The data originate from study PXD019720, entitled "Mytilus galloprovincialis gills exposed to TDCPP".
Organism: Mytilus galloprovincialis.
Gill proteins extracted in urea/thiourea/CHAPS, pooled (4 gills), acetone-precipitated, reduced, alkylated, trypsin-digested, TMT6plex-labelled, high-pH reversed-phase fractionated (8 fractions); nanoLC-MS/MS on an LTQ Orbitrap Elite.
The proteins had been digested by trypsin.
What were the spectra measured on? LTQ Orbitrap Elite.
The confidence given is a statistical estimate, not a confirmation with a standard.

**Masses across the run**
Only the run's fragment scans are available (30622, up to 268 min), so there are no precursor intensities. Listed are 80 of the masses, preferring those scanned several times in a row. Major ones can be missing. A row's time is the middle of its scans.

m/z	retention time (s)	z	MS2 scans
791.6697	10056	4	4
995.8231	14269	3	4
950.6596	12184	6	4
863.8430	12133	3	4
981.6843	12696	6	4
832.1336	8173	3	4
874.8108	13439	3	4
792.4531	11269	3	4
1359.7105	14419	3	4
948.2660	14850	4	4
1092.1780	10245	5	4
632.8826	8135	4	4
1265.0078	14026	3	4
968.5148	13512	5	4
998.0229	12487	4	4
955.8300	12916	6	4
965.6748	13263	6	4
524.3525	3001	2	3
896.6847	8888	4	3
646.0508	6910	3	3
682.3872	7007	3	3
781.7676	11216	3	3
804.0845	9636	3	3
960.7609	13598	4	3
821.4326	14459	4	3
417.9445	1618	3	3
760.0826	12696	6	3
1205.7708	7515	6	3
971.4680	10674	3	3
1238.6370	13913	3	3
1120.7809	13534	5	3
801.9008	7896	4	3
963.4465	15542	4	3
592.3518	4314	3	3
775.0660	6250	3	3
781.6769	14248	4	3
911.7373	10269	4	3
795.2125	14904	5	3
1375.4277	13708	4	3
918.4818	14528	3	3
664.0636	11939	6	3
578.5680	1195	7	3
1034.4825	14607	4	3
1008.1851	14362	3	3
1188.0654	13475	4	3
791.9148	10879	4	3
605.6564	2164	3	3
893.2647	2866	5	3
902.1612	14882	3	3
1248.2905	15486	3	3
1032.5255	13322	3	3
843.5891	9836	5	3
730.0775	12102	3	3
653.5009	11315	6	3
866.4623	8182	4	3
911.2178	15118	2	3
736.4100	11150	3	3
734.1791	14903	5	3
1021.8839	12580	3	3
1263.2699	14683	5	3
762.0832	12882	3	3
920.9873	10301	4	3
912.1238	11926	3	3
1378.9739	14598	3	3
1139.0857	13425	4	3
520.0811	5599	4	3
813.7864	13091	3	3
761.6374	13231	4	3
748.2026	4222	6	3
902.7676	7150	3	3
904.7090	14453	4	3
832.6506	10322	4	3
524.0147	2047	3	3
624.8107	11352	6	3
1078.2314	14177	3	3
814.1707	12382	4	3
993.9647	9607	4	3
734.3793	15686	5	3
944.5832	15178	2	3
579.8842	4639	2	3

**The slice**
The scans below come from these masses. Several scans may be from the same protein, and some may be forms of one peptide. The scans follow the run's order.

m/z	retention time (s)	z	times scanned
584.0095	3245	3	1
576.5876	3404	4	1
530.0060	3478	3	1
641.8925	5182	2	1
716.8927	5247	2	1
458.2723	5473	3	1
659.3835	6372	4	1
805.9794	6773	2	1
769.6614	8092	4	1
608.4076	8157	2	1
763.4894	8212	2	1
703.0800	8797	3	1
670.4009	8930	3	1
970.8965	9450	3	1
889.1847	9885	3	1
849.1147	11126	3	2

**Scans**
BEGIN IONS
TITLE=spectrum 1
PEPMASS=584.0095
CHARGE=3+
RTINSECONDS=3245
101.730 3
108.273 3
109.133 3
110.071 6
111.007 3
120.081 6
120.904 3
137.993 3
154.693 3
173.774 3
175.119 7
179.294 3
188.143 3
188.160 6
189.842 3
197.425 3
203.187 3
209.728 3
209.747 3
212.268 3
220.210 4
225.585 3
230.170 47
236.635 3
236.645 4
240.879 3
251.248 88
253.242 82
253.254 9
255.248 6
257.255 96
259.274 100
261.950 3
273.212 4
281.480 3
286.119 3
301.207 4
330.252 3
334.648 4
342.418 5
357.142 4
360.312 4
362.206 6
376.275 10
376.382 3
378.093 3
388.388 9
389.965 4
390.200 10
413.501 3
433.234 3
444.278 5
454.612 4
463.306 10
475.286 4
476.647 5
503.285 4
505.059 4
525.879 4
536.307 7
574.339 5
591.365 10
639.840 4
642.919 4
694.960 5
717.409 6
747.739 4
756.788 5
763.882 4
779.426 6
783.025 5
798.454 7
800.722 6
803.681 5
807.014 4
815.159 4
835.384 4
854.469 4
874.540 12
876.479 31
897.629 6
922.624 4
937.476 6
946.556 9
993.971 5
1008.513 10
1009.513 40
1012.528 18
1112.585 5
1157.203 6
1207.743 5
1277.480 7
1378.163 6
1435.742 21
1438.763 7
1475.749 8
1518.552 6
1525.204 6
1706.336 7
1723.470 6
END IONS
Peak identities: y1+ = 376.275 | y2+ = 463.306 | y3+ = 591.365 | y5+ = 779.426 | y6+ = 876.479 | b1+ = 301.207 | b4+ = 874.540 | y3-NH3+ = 574.339 | a1+ = 273.212 | cleaved tag = 230.170
Sequence: (tmt)-AK(tmt)SEPGMQSK(tmt) [90%]
Source protein: Uncharacterized protein (MGAL_10B038214, A0A8B6CNY4)

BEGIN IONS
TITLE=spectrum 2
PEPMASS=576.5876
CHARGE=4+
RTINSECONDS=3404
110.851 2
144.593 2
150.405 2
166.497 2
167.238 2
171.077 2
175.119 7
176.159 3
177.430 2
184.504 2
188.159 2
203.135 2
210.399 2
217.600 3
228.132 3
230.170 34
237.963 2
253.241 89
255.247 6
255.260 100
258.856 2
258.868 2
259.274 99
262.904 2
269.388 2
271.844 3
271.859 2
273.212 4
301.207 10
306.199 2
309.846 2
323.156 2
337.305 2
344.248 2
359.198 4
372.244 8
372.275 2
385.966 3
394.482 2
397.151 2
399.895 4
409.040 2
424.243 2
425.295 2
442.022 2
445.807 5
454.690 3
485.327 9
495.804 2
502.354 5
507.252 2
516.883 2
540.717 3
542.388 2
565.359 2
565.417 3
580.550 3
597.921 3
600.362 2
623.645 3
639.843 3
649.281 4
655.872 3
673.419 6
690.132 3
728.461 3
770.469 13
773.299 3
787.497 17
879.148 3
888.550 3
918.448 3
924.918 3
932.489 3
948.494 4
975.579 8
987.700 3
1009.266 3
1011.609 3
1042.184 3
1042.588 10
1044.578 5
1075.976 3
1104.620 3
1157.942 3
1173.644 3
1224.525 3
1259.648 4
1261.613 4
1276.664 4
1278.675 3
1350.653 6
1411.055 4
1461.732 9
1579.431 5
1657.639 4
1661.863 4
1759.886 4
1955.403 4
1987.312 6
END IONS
Peak identities: y1+ = 175.119 | y5+ = 787.497 | y6+ = 888.550 | y7+ = 975.579 | y8+ = 1104.620 | y10+ = 1276.664 | y12+ = 1461.732 | b1+ = 301.207 | b2+ = 372.244 | b3+ = 485.327 | b8++ = 600.362 | y4-NH3+ = 673.419 | y5-NH3+ = 770.469 | y10-NH3+ = 1259.648 | b9-H2O++ = 655.872 | a1+ = 273.212 | a2+ = 344.248 | cleaved tag = 230.170
Sequence: (tmt)-AALK(tmt)GQGDESTPTK(tmt)GR [99%]
Source protein: Endonuclease/exonuclease/phosphatase domain-containing protein (MGAL_10B017030, A0A8B6C964)

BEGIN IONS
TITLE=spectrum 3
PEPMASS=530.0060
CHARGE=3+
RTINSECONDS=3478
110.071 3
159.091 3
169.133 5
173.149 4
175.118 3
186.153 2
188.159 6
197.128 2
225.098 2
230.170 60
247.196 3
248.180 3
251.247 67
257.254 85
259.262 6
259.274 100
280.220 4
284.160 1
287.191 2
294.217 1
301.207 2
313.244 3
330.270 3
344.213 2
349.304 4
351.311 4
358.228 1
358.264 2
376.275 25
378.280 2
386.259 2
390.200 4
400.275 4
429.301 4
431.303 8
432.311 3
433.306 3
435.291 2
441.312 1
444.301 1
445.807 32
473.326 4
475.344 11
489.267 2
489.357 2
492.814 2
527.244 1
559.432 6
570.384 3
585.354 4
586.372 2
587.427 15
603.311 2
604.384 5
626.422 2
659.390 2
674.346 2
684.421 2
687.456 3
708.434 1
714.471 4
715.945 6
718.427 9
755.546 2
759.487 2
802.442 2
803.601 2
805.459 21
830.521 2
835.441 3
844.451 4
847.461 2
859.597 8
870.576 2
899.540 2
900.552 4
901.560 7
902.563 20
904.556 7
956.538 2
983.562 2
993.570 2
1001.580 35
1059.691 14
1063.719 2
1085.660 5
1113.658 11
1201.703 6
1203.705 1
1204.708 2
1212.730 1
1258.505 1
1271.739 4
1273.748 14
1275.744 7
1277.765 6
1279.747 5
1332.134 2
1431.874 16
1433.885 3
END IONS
Peak identities: y1+ = 376.275 | y2+ = 475.344 | y3+ = 604.384 | y4+ = 718.427 | y5+ = 805.459 | y7+ = 1001.580 | b1+ = 587.427 | b1++ = 294.217 | b4+ = 870.576 | b5++ = 492.814 | b6+ = 1113.658 | b7+ = 1212.730 | y1-H2O+ = 358.264 | y3-H2O+ = 586.372 | y7-H2O+ = 983.562 | a1+ = 559.432 | a3+ = 755.546 | cleaved tag = 230.170
Sequence: (tmt)-K(tmt)PVSNEVK(tmt) [99%]
Source protein: Uncharacterized protein (MGAL_10B038214, A0A8B6CNY4)

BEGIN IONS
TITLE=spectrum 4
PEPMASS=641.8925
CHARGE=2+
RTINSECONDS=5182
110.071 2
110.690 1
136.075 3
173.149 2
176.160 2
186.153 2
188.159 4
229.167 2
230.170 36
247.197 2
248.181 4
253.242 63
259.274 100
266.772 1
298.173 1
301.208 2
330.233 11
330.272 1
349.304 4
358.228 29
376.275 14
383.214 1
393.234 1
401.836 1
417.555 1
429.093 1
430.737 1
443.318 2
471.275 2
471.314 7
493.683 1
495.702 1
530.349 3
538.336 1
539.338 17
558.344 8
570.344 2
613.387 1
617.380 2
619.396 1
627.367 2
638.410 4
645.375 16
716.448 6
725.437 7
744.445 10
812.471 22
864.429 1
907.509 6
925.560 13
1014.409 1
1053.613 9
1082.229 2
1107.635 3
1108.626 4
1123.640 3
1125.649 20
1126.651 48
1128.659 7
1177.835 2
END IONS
Peak identities: y1+ = 376.275 | y2+ = 539.338 | y3+ = 638.410 | y4+ = 725.437 | y5+ = 812.471 | y6+ = 925.560 | b1+ = 358.228 | b2+ = 471.314 | b3+ = 558.344 | b4+ = 645.375 | b5+ = 744.445 | b6+ = 907.509 | b4-H2O+ = 627.367 | a1+ = 330.233 | a2+ = 443.318 | a3+ = 530.349 | a4+ = 617.380 | a5+ = 716.448 | imm Y = 136.075 | cleaved tag = 230.170
Sequence: (tmt)-QISSVYK(tmt) [99%]
Source protein: Uncharacterized protein (MGAL_10B018132, A0A8B6GAU2)

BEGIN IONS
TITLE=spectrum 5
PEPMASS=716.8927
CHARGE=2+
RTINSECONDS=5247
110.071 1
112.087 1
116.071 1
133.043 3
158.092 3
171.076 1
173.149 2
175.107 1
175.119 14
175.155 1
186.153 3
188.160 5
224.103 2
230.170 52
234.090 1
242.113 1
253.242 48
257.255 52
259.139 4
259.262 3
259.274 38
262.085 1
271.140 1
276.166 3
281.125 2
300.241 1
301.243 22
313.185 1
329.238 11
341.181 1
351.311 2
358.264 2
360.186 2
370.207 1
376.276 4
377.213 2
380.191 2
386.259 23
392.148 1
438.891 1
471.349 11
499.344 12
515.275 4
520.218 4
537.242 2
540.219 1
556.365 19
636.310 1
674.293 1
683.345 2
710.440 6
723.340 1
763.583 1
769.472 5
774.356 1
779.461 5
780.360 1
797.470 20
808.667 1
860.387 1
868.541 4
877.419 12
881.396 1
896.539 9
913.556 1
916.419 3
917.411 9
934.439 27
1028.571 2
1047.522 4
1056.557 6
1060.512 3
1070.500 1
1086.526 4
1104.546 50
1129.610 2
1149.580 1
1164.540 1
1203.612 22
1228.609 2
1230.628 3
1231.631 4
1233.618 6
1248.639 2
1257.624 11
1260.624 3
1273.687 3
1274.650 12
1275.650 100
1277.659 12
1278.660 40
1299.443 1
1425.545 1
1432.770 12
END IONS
Peak identities: y1+ = 175.119 | y2+ = 276.166 | y3+ = 377.213 | y4+ = 537.242 | y5+ = 636.310 | y6+ = 723.340 | y7+ = 780.360 | y8+ = 877.419 | y9+ = 934.439 | y10+ = 1047.522 | y11+ = 1104.546 | b1+ = 329.238 | b2+ = 386.259 | b3+ = 499.344 | b4+ = 556.365 | b6+ = 710.440 | b7+ = 797.470 | b8+ = 896.539 | y1-NH3+ = 158.092 | y2-NH3+ = 259.139 | y3-NH3+ = 360.186 | y4-NH3+ = 520.218 | y8-NH3+ = 860.387 | y9-NH3+ = 917.411 | y11-H2O+ = 1086.526 | b7-H2O+ = 779.461 | a1+ = 301.243 | a2+ = 358.264 | a3+ = 471.349 | a7+ = 769.472 | a8+ = 868.541 | parent+ = 1432.770 | internal-PGS-H2O = 224.103 | internal-PGS = 242.113 | internal-PGSV = 341.181 | imm R-NH3 = 112.087 | imm C(cam) = 133.043 | cleaved tag = 230.170
Sequence: (tmt)-VGIGPGSVC(cam)TTR [99%]
Source protein: GMP reductase (MGAL_10B091823, A0A8B6FDS0)

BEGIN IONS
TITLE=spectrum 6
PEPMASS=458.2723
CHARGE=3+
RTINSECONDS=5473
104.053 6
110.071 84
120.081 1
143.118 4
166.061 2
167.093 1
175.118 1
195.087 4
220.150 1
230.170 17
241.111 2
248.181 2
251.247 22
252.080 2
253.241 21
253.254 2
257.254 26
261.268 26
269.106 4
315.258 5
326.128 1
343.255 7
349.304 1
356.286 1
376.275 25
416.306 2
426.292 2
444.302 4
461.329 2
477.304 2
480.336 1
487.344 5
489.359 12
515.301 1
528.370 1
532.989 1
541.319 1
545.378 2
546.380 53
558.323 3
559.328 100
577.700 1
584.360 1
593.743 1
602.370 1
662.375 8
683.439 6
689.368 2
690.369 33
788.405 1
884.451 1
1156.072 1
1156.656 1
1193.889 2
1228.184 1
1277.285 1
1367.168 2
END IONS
Peak identities: y1+ = 376.275 | y2+ = 489.359 | y3+ = 546.380 | y4+ = 683.439 | b1+ = 343.255 | b2+ = 444.302 | b3+ = 559.328 | b4+ = 690.369 | b6+ = 884.451 | y3-H2O+ = 528.370 | b2-H2O+ = 426.292 | b3-H2O+ = 541.319 | a1+ = 315.258 | a2+ = 416.306 | a4+ = 662.375 | internal-HG-CO = 167.093 | internal-HG = 195.087 | internal-MH-CO = 241.111 | internal-MH = 269.106 | internal-MHG = 326.128 | imm M = 104.053 | imm H = 110.071 | cleaved tag = 230.170
Sequence: (tmt)-LTDMHGIK(tmt) [99%]
Source protein: 3'(2'),5'-bisphosphate nucleotidase 1 (MGAL_10B044150, A0A8B6HIA5)

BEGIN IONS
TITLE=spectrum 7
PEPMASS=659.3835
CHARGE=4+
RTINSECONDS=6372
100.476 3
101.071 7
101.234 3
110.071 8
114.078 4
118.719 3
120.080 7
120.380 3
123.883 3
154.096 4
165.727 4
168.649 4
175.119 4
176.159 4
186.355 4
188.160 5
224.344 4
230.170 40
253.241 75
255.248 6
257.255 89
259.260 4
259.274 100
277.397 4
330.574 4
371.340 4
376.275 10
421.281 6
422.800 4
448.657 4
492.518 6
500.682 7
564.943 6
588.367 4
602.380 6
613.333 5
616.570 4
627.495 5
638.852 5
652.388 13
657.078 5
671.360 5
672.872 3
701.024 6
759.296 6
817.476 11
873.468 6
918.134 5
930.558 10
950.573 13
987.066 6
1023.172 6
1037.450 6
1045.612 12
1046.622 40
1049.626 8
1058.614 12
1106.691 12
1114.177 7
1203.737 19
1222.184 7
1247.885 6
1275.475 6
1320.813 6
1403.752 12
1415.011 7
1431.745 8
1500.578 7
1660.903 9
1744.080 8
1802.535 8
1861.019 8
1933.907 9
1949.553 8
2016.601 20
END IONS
Peak identities: y1+ = 376.275 | y3+ = 652.388 | y5+ = 1106.691 | y6+ = 1203.737 | y6++ = 602.380 | b3+ = 817.476 | b4+ = 930.558 | b5+ = 1058.614 | b8+ = 1431.745 | a8+ = 1403.752 | imm Q = 101.071 | imm F = 120.080 | cleaved tag = 230.170
Sequence: (tmt)-K(tmt)DDIQQMNPPK(tmt)FEK(tmt) [90%]
Source protein: Myosin heavy chain 6/7 (MGAL_10B051510, A0A8B6GIB3)

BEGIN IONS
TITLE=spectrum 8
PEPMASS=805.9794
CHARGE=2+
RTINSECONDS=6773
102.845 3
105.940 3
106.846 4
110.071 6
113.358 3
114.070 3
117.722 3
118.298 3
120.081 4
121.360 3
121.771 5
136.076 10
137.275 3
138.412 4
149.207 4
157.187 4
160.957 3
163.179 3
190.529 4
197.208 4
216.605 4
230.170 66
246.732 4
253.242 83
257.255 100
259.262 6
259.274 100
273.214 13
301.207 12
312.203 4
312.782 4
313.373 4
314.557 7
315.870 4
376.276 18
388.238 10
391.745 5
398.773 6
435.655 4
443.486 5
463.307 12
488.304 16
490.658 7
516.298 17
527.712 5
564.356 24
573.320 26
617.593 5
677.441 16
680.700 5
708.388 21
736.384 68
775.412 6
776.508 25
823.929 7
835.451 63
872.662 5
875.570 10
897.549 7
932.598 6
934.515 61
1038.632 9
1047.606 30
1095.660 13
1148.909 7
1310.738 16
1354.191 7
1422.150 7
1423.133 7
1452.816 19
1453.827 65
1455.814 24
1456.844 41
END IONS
Peak identities: y1+ = 376.276 | y2+ = 463.307 | y3+ = 564.356 | y4+ = 677.441 | y5+ = 776.508 | y6+ = 875.570 | y7+ = 1038.632 | y8+ = 1095.660 | y11+ = 1310.738 | b1+ = 301.207 | b2+ = 388.238 | b4+ = 516.298 | b5+ = 573.320 | b6+ = 736.384 | b7+ = 835.451 | b8+ = 934.515 | b9+ = 1047.606 | a1+ = 273.214 | a4+ = 488.304 | a6+ = 708.388 | imm Y = 136.076 | cleaved tag = 230.170
Sequence: (tmt)-ASGAGYVVLTSK(tmt) [99%]
Source protein: alpha-L-fucosidase (MGAL_10B090595, A0A8B6FU21)

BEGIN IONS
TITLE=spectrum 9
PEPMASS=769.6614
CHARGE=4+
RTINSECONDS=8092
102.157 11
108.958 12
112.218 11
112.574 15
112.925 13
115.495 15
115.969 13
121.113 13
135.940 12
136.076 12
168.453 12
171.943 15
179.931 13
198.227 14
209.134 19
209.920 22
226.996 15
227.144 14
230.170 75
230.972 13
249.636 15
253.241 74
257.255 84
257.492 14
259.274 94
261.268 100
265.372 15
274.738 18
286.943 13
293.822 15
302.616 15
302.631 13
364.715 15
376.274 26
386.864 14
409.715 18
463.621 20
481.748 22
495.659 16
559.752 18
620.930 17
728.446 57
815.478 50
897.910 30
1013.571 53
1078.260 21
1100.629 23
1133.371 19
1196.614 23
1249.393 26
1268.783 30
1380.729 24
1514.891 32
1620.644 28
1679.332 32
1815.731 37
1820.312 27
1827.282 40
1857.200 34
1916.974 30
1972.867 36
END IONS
Peak identities: -
Sequence: no peptide assigned

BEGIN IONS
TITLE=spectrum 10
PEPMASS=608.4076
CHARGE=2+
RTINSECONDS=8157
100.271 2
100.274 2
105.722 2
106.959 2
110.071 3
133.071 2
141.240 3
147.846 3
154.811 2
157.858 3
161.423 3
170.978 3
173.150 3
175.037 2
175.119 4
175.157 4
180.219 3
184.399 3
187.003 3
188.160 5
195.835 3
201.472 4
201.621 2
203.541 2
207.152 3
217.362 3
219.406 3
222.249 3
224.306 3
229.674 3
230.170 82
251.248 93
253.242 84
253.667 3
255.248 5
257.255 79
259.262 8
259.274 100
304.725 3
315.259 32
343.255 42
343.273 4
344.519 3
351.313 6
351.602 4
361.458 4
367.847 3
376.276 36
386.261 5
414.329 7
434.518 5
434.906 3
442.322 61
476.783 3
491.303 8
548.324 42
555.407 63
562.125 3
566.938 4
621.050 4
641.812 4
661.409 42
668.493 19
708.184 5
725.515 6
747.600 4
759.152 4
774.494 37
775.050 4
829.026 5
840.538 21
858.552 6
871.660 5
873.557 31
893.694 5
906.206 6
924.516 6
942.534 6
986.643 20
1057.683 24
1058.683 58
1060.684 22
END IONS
Peak identities: y1+ = 376.276 | y2+ = 491.303 | y3+ = 548.324 | y4+ = 661.409 | y5+ = 774.494 | y6+ = 873.557 | b1+ = 343.255 | b2+ = 442.322 | b3+ = 555.407 | b4+ = 668.493 | b5+ = 725.515 | b6+ = 840.538 | a1+ = 315.259 | a2+ = 414.329 | cleaved tag = 230.170
Sequence: (tmt)-LVLIGDK(tmt) [99%]
Source protein: ATP synthase subunit gamma (MGAL_10B036546, A0A8B6GU32)

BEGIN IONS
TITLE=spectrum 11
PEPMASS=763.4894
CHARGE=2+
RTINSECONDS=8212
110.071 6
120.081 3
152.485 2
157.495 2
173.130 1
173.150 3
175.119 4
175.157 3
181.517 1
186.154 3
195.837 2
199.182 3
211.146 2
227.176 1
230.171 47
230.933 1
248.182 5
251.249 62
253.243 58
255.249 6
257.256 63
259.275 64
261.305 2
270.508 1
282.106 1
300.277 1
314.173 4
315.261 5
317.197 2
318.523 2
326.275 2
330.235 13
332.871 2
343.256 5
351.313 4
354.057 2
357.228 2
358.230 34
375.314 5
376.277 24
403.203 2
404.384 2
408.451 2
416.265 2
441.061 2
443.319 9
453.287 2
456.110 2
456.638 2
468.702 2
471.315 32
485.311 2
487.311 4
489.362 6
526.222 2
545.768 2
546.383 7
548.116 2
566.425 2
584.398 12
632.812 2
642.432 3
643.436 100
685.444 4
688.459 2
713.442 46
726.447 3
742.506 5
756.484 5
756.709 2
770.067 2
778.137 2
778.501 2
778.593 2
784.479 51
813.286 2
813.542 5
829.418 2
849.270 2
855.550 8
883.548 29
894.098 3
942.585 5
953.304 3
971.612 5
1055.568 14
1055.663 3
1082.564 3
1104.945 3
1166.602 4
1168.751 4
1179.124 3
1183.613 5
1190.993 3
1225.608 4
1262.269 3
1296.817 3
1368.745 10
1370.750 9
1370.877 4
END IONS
Peak identities: y1+ = 376.277 | y2+ = 489.362 | y3+ = 546.383 | y4+ = 643.436 | y5+ = 742.506 | y6+ = 813.542 | y7+ = 942.585 | y8+ = 1055.663 | y9+ = 1168.751 | b1+ = 358.230 | b2+ = 471.315 | b3+ = 584.398 | b4+ = 713.442 | b5+ = 784.479 | b6+ = 883.548 | a1+ = 330.235 | a2+ = 443.319 | a4+ = 685.444 | a5+ = 756.484 | a6+ = 855.550 | internal-II-CO = 199.182 | internal-II = 227.176 | internal-IEA = 314.173 | cleaved tag = 230.171
Sequence: (tmt)-QIIEAVPGIK(tmt) [99%]
Source protein: GMP reductase (MGAL_10B091823, A0A8B6FDS0)

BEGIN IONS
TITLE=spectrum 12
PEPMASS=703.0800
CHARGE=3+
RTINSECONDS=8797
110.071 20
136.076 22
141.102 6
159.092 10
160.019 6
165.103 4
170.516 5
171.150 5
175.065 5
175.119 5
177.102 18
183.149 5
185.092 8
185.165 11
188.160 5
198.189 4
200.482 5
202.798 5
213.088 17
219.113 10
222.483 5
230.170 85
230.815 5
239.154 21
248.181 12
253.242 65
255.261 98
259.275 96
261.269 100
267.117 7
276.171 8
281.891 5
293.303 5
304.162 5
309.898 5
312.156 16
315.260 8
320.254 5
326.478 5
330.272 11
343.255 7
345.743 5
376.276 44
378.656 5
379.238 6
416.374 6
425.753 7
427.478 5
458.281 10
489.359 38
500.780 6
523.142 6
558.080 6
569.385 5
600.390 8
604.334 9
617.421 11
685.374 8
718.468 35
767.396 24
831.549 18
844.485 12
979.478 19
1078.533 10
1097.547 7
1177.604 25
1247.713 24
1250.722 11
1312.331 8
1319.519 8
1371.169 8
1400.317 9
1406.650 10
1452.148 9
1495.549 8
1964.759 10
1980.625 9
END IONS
Peak identities: y1+ = 376.276 | y2+ = 489.359 | y3+ = 617.421 | y4+ = 718.468 | y5+ = 831.549 | b4+ = 767.396 | b6+ = 979.478 | b7+ = 1078.533 | b8+ = 1177.604 | y3-NH3+ = 600.390 | a2+ = 267.117 | internal-PDV = 312.156 | internal-MDK(tmt) = 604.334 | internal-DK(tmt)PD = 685.374 | imm Y = 136.076 | cleaved tag = 230.170
Sequence: YMDK(tmt)PDVVVLTQLK(tmt) [99%]
Source protein: Endonuclease/exonuclease/phosphatase domain-containing protein (MGAL_10B017030, A0A8B6C964)

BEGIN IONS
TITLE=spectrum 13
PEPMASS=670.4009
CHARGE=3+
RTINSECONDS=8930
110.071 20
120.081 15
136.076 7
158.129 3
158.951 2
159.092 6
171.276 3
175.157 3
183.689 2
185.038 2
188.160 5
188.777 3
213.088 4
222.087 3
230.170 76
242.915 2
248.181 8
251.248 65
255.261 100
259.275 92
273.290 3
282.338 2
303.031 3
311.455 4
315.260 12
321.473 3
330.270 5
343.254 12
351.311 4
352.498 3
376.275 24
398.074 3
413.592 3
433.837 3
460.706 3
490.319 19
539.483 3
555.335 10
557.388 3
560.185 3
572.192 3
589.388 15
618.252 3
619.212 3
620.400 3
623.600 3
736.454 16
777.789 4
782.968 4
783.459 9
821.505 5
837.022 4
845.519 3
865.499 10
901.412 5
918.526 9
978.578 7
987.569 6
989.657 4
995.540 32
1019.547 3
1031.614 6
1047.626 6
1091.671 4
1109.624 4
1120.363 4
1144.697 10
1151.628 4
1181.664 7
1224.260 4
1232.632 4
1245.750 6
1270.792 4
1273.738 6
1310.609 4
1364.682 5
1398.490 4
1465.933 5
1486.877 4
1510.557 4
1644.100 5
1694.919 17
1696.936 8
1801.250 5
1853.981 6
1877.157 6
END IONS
Peak identities: y1+ = 376.275 | y2+ = 490.319 | y3+ = 589.388 | y4+ = 736.454 | y5+ = 865.499 | y6+ = 978.578 | y7+ = 1091.671 | b4+ = 918.526 | b5+ = 1031.614 | b6+ = 1144.697 | b7+ = 1273.738 | a7+ = 1245.750 | imm F = 120.081 | cleaved tag = 230.170
Sequence: (tmt)-SK(tmt)EDILEFVNK(tmt) [99%]
Source protein: Thioredoxin domain-containing protein 10 (MGAL_10B076775, A0A8B6BI16)

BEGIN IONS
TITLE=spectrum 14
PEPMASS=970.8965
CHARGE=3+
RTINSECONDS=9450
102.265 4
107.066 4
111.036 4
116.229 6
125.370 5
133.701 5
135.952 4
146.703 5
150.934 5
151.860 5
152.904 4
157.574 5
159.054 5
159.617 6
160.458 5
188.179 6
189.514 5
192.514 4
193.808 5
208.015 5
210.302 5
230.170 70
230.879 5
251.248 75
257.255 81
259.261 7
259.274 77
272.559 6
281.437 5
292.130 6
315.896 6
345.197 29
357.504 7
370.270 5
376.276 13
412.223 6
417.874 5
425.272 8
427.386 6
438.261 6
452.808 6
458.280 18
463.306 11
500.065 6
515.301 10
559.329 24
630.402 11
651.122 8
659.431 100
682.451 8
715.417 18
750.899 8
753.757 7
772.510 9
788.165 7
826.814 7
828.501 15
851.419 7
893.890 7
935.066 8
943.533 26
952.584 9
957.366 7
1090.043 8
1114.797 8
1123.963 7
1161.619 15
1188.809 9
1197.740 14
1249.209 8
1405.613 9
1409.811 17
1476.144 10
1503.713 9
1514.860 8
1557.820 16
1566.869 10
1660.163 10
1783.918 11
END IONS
Peak identities: y1+ = 376.276 | y2+ = 463.306 | y4+ = 659.431 | y5+ = 772.510 | y9+ = 1197.740 | y11+ = 1409.811 | b1+ = 345.197 | b2+ = 458.280 | b3+ = 559.329 | b5+ = 715.417 | b6+ = 828.501 | b7+ = 943.533 | cleaved tag = 230.170
Sequence: (tmt)-DLTVGIDNSK(tmt)PDNIPTLPVSK(tmt) [99%]
Source protein: Phosphoglucomutase / phosphopentomutase (MGAL_10B075946, A0A8B6C4A8)

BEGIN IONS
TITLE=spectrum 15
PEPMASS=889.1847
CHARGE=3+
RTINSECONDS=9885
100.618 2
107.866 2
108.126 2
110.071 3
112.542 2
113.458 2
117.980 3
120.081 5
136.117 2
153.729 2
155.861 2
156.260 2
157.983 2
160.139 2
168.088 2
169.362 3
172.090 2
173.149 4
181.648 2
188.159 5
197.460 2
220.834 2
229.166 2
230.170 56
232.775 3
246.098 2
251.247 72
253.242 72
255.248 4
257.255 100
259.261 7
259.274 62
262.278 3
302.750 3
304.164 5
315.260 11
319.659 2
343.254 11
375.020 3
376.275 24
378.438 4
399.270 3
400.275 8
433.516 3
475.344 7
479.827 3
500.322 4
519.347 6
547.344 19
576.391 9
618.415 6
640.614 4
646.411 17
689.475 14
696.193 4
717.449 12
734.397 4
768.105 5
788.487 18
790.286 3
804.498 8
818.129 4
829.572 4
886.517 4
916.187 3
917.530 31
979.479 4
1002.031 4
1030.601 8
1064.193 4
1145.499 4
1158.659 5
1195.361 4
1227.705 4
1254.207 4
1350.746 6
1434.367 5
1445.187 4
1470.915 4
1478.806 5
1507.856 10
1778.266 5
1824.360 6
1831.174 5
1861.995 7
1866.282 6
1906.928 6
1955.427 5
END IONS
Peak identities: y1+ = 376.275 | y2+ = 475.344 | y3+ = 576.391 | y4+ = 689.475 | y5+ = 804.498 | b1+ = 343.254 | b2+ = 400.275 | b3+ = 547.344 | b4+ = 646.411 | b5+ = 717.449 | b6+ = 788.487 | b7+ = 917.530 | a1+ = 315.260 | a3+ = 519.347 | a4+ = 618.415 | internal-GFV = 304.164 | imm F = 120.081 | cleaved tag = 230.170
Sequence: (tmt)-LGFVAAEIQSSK(tmt)GDDITVK(tmt) [99%]
Source protein: Myosin heavy chain 6/7 (MGAL_10B051510, A0A8B6GIB3)

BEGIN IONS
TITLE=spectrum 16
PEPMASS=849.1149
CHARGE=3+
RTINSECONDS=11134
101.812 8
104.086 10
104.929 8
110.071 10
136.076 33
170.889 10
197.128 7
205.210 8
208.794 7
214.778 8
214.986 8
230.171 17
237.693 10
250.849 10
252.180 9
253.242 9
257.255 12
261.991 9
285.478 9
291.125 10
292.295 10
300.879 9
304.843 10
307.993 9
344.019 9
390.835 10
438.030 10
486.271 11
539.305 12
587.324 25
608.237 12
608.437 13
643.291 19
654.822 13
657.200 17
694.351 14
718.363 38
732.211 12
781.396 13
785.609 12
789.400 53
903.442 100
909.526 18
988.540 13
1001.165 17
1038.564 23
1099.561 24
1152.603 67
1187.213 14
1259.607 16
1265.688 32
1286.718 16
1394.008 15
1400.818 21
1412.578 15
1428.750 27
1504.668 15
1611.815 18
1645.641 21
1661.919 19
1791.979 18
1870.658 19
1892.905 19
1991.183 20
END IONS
Peak identities: y4+ = 539.305 | y8+ = 909.526 | y9+ = 1038.564 | y10+ = 1152.603 | y11+ = 1265.688 | y12+ = 1428.750 | b3+ = 587.324 | b4+ = 718.363 | b5+ = 789.400 | b6+ = 903.442 | b8-H2O+ = 1099.561 | imm H = 110.071 | imm Y = 136.076 | cleaved tag = 230.171
Sequence: (tmt)-IEDMANLTYLNEASVLHNLR [99%]
Source protein: Myosin heavy chain 6/7 (MGAL_10B051510, A0A8B6GIB3)

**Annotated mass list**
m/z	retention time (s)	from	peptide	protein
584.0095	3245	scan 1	(tmt)-AK(tmt)SEPGMQSK(tmt)	Uncharacterized protein (A0A8B6CNY4)
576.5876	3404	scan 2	(tmt)-AALK(tmt)GQGDESTPTK(tmt)GR	Endonuclease/exonuclease/phosphatase domain-containing protein (A0A8B6C964)
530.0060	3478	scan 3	(tmt)-K(tmt)PVSNEVK(tmt)	Uncharacterized protein (A0A8B6CNY4)
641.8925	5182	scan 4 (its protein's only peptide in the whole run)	(tmt)-QISSVYK(tmt)	Uncharacterized protein (A0A8B6GAU2) (rests on one peptide)
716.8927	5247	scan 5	(tmt)-VGIGPGSVC(cam)TTR	GMP reductase (A0A8B6FDS0)
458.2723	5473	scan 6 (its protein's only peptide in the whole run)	(tmt)-LTDMHGIK(tmt)	3'(2'),5'-bisphosphate nucleotidase 1 (A0A8B6HIA5) (rests on one peptide)
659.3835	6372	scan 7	(tmt)-K(tmt)DDIQQMNPPK(tmt)FEK(tmt)	Myosin heavy chain 6/7 (A0A8B6GIB3)
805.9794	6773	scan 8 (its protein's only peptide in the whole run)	(tmt)-ASGAGYVVLTSK(tmt)	alpha-L-fucosidase (A0A8B6FU21) (rests on one peptide)
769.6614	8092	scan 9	unknown	-
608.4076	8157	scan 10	(tmt)-LVLIGDK(tmt)	ATP synthase subunit gamma (A0A8B6GU32)
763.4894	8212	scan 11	(tmt)-QIIEAVPGIK(tmt)	GMP reductase (A0A8B6FDS0)
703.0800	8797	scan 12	YMDK(tmt)PDVVVLTQLK(tmt)	Endonuclease/exonuclease/phosphatase domain-containing protein (A0A8B6C964)
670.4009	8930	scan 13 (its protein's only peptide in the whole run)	(tmt)-SK(tmt)EDILEFVNK(tmt)	Thioredoxin domain-containing protein 10 (A0A8B6BI16) (rests on one peptide)
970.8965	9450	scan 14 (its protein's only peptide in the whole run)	(tmt)-DLTVGIDNSK(tmt)PDNIPTLPVSK(tmt)	Phosphoglucomutase / phosphopentomutase (A0A8B6C4A8) (rests on one peptide)
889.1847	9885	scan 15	(tmt)-LGFVAAEIQSSK(tmt)GDDITVK(tmt)	Myosin heavy chain 6/7 (A0A8B6GIB3)
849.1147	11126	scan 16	(tmt)-IEDMANLTYLNEASVLHNLR	Myosin heavy chain 6/7 (A0A8B6GIB3)

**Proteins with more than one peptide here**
- Scans 1 and 3: 2 peptides of Uncharacterized protein (MGAL_10B038214, A0A8B6CNY4). These scans cover residues 374-381 and 596-605 of its 1271 residues.
- Scans 2 and 12: 2 peptides of Endonuclease/exonuclease/phosphatase domain-containing protein (MGAL_10B017030, A0A8B6C964). These scans cover residues 67-82 and 797-810 of its 994 residues.
- Scans 5 and 11: 2 peptides of GMP reductase (MGAL_10B091823, A0A8B6FDS0). These scans cover residues 131-140 and 194-205 of its 322 residues.
- Scans 7, 15 and 16: 3 peptides of Myosin heavy chain 6/7 (MGAL_10B051510, A0A8B6GIB3). These scans cover residues 42-60 and 72-105 of its 1743 residues.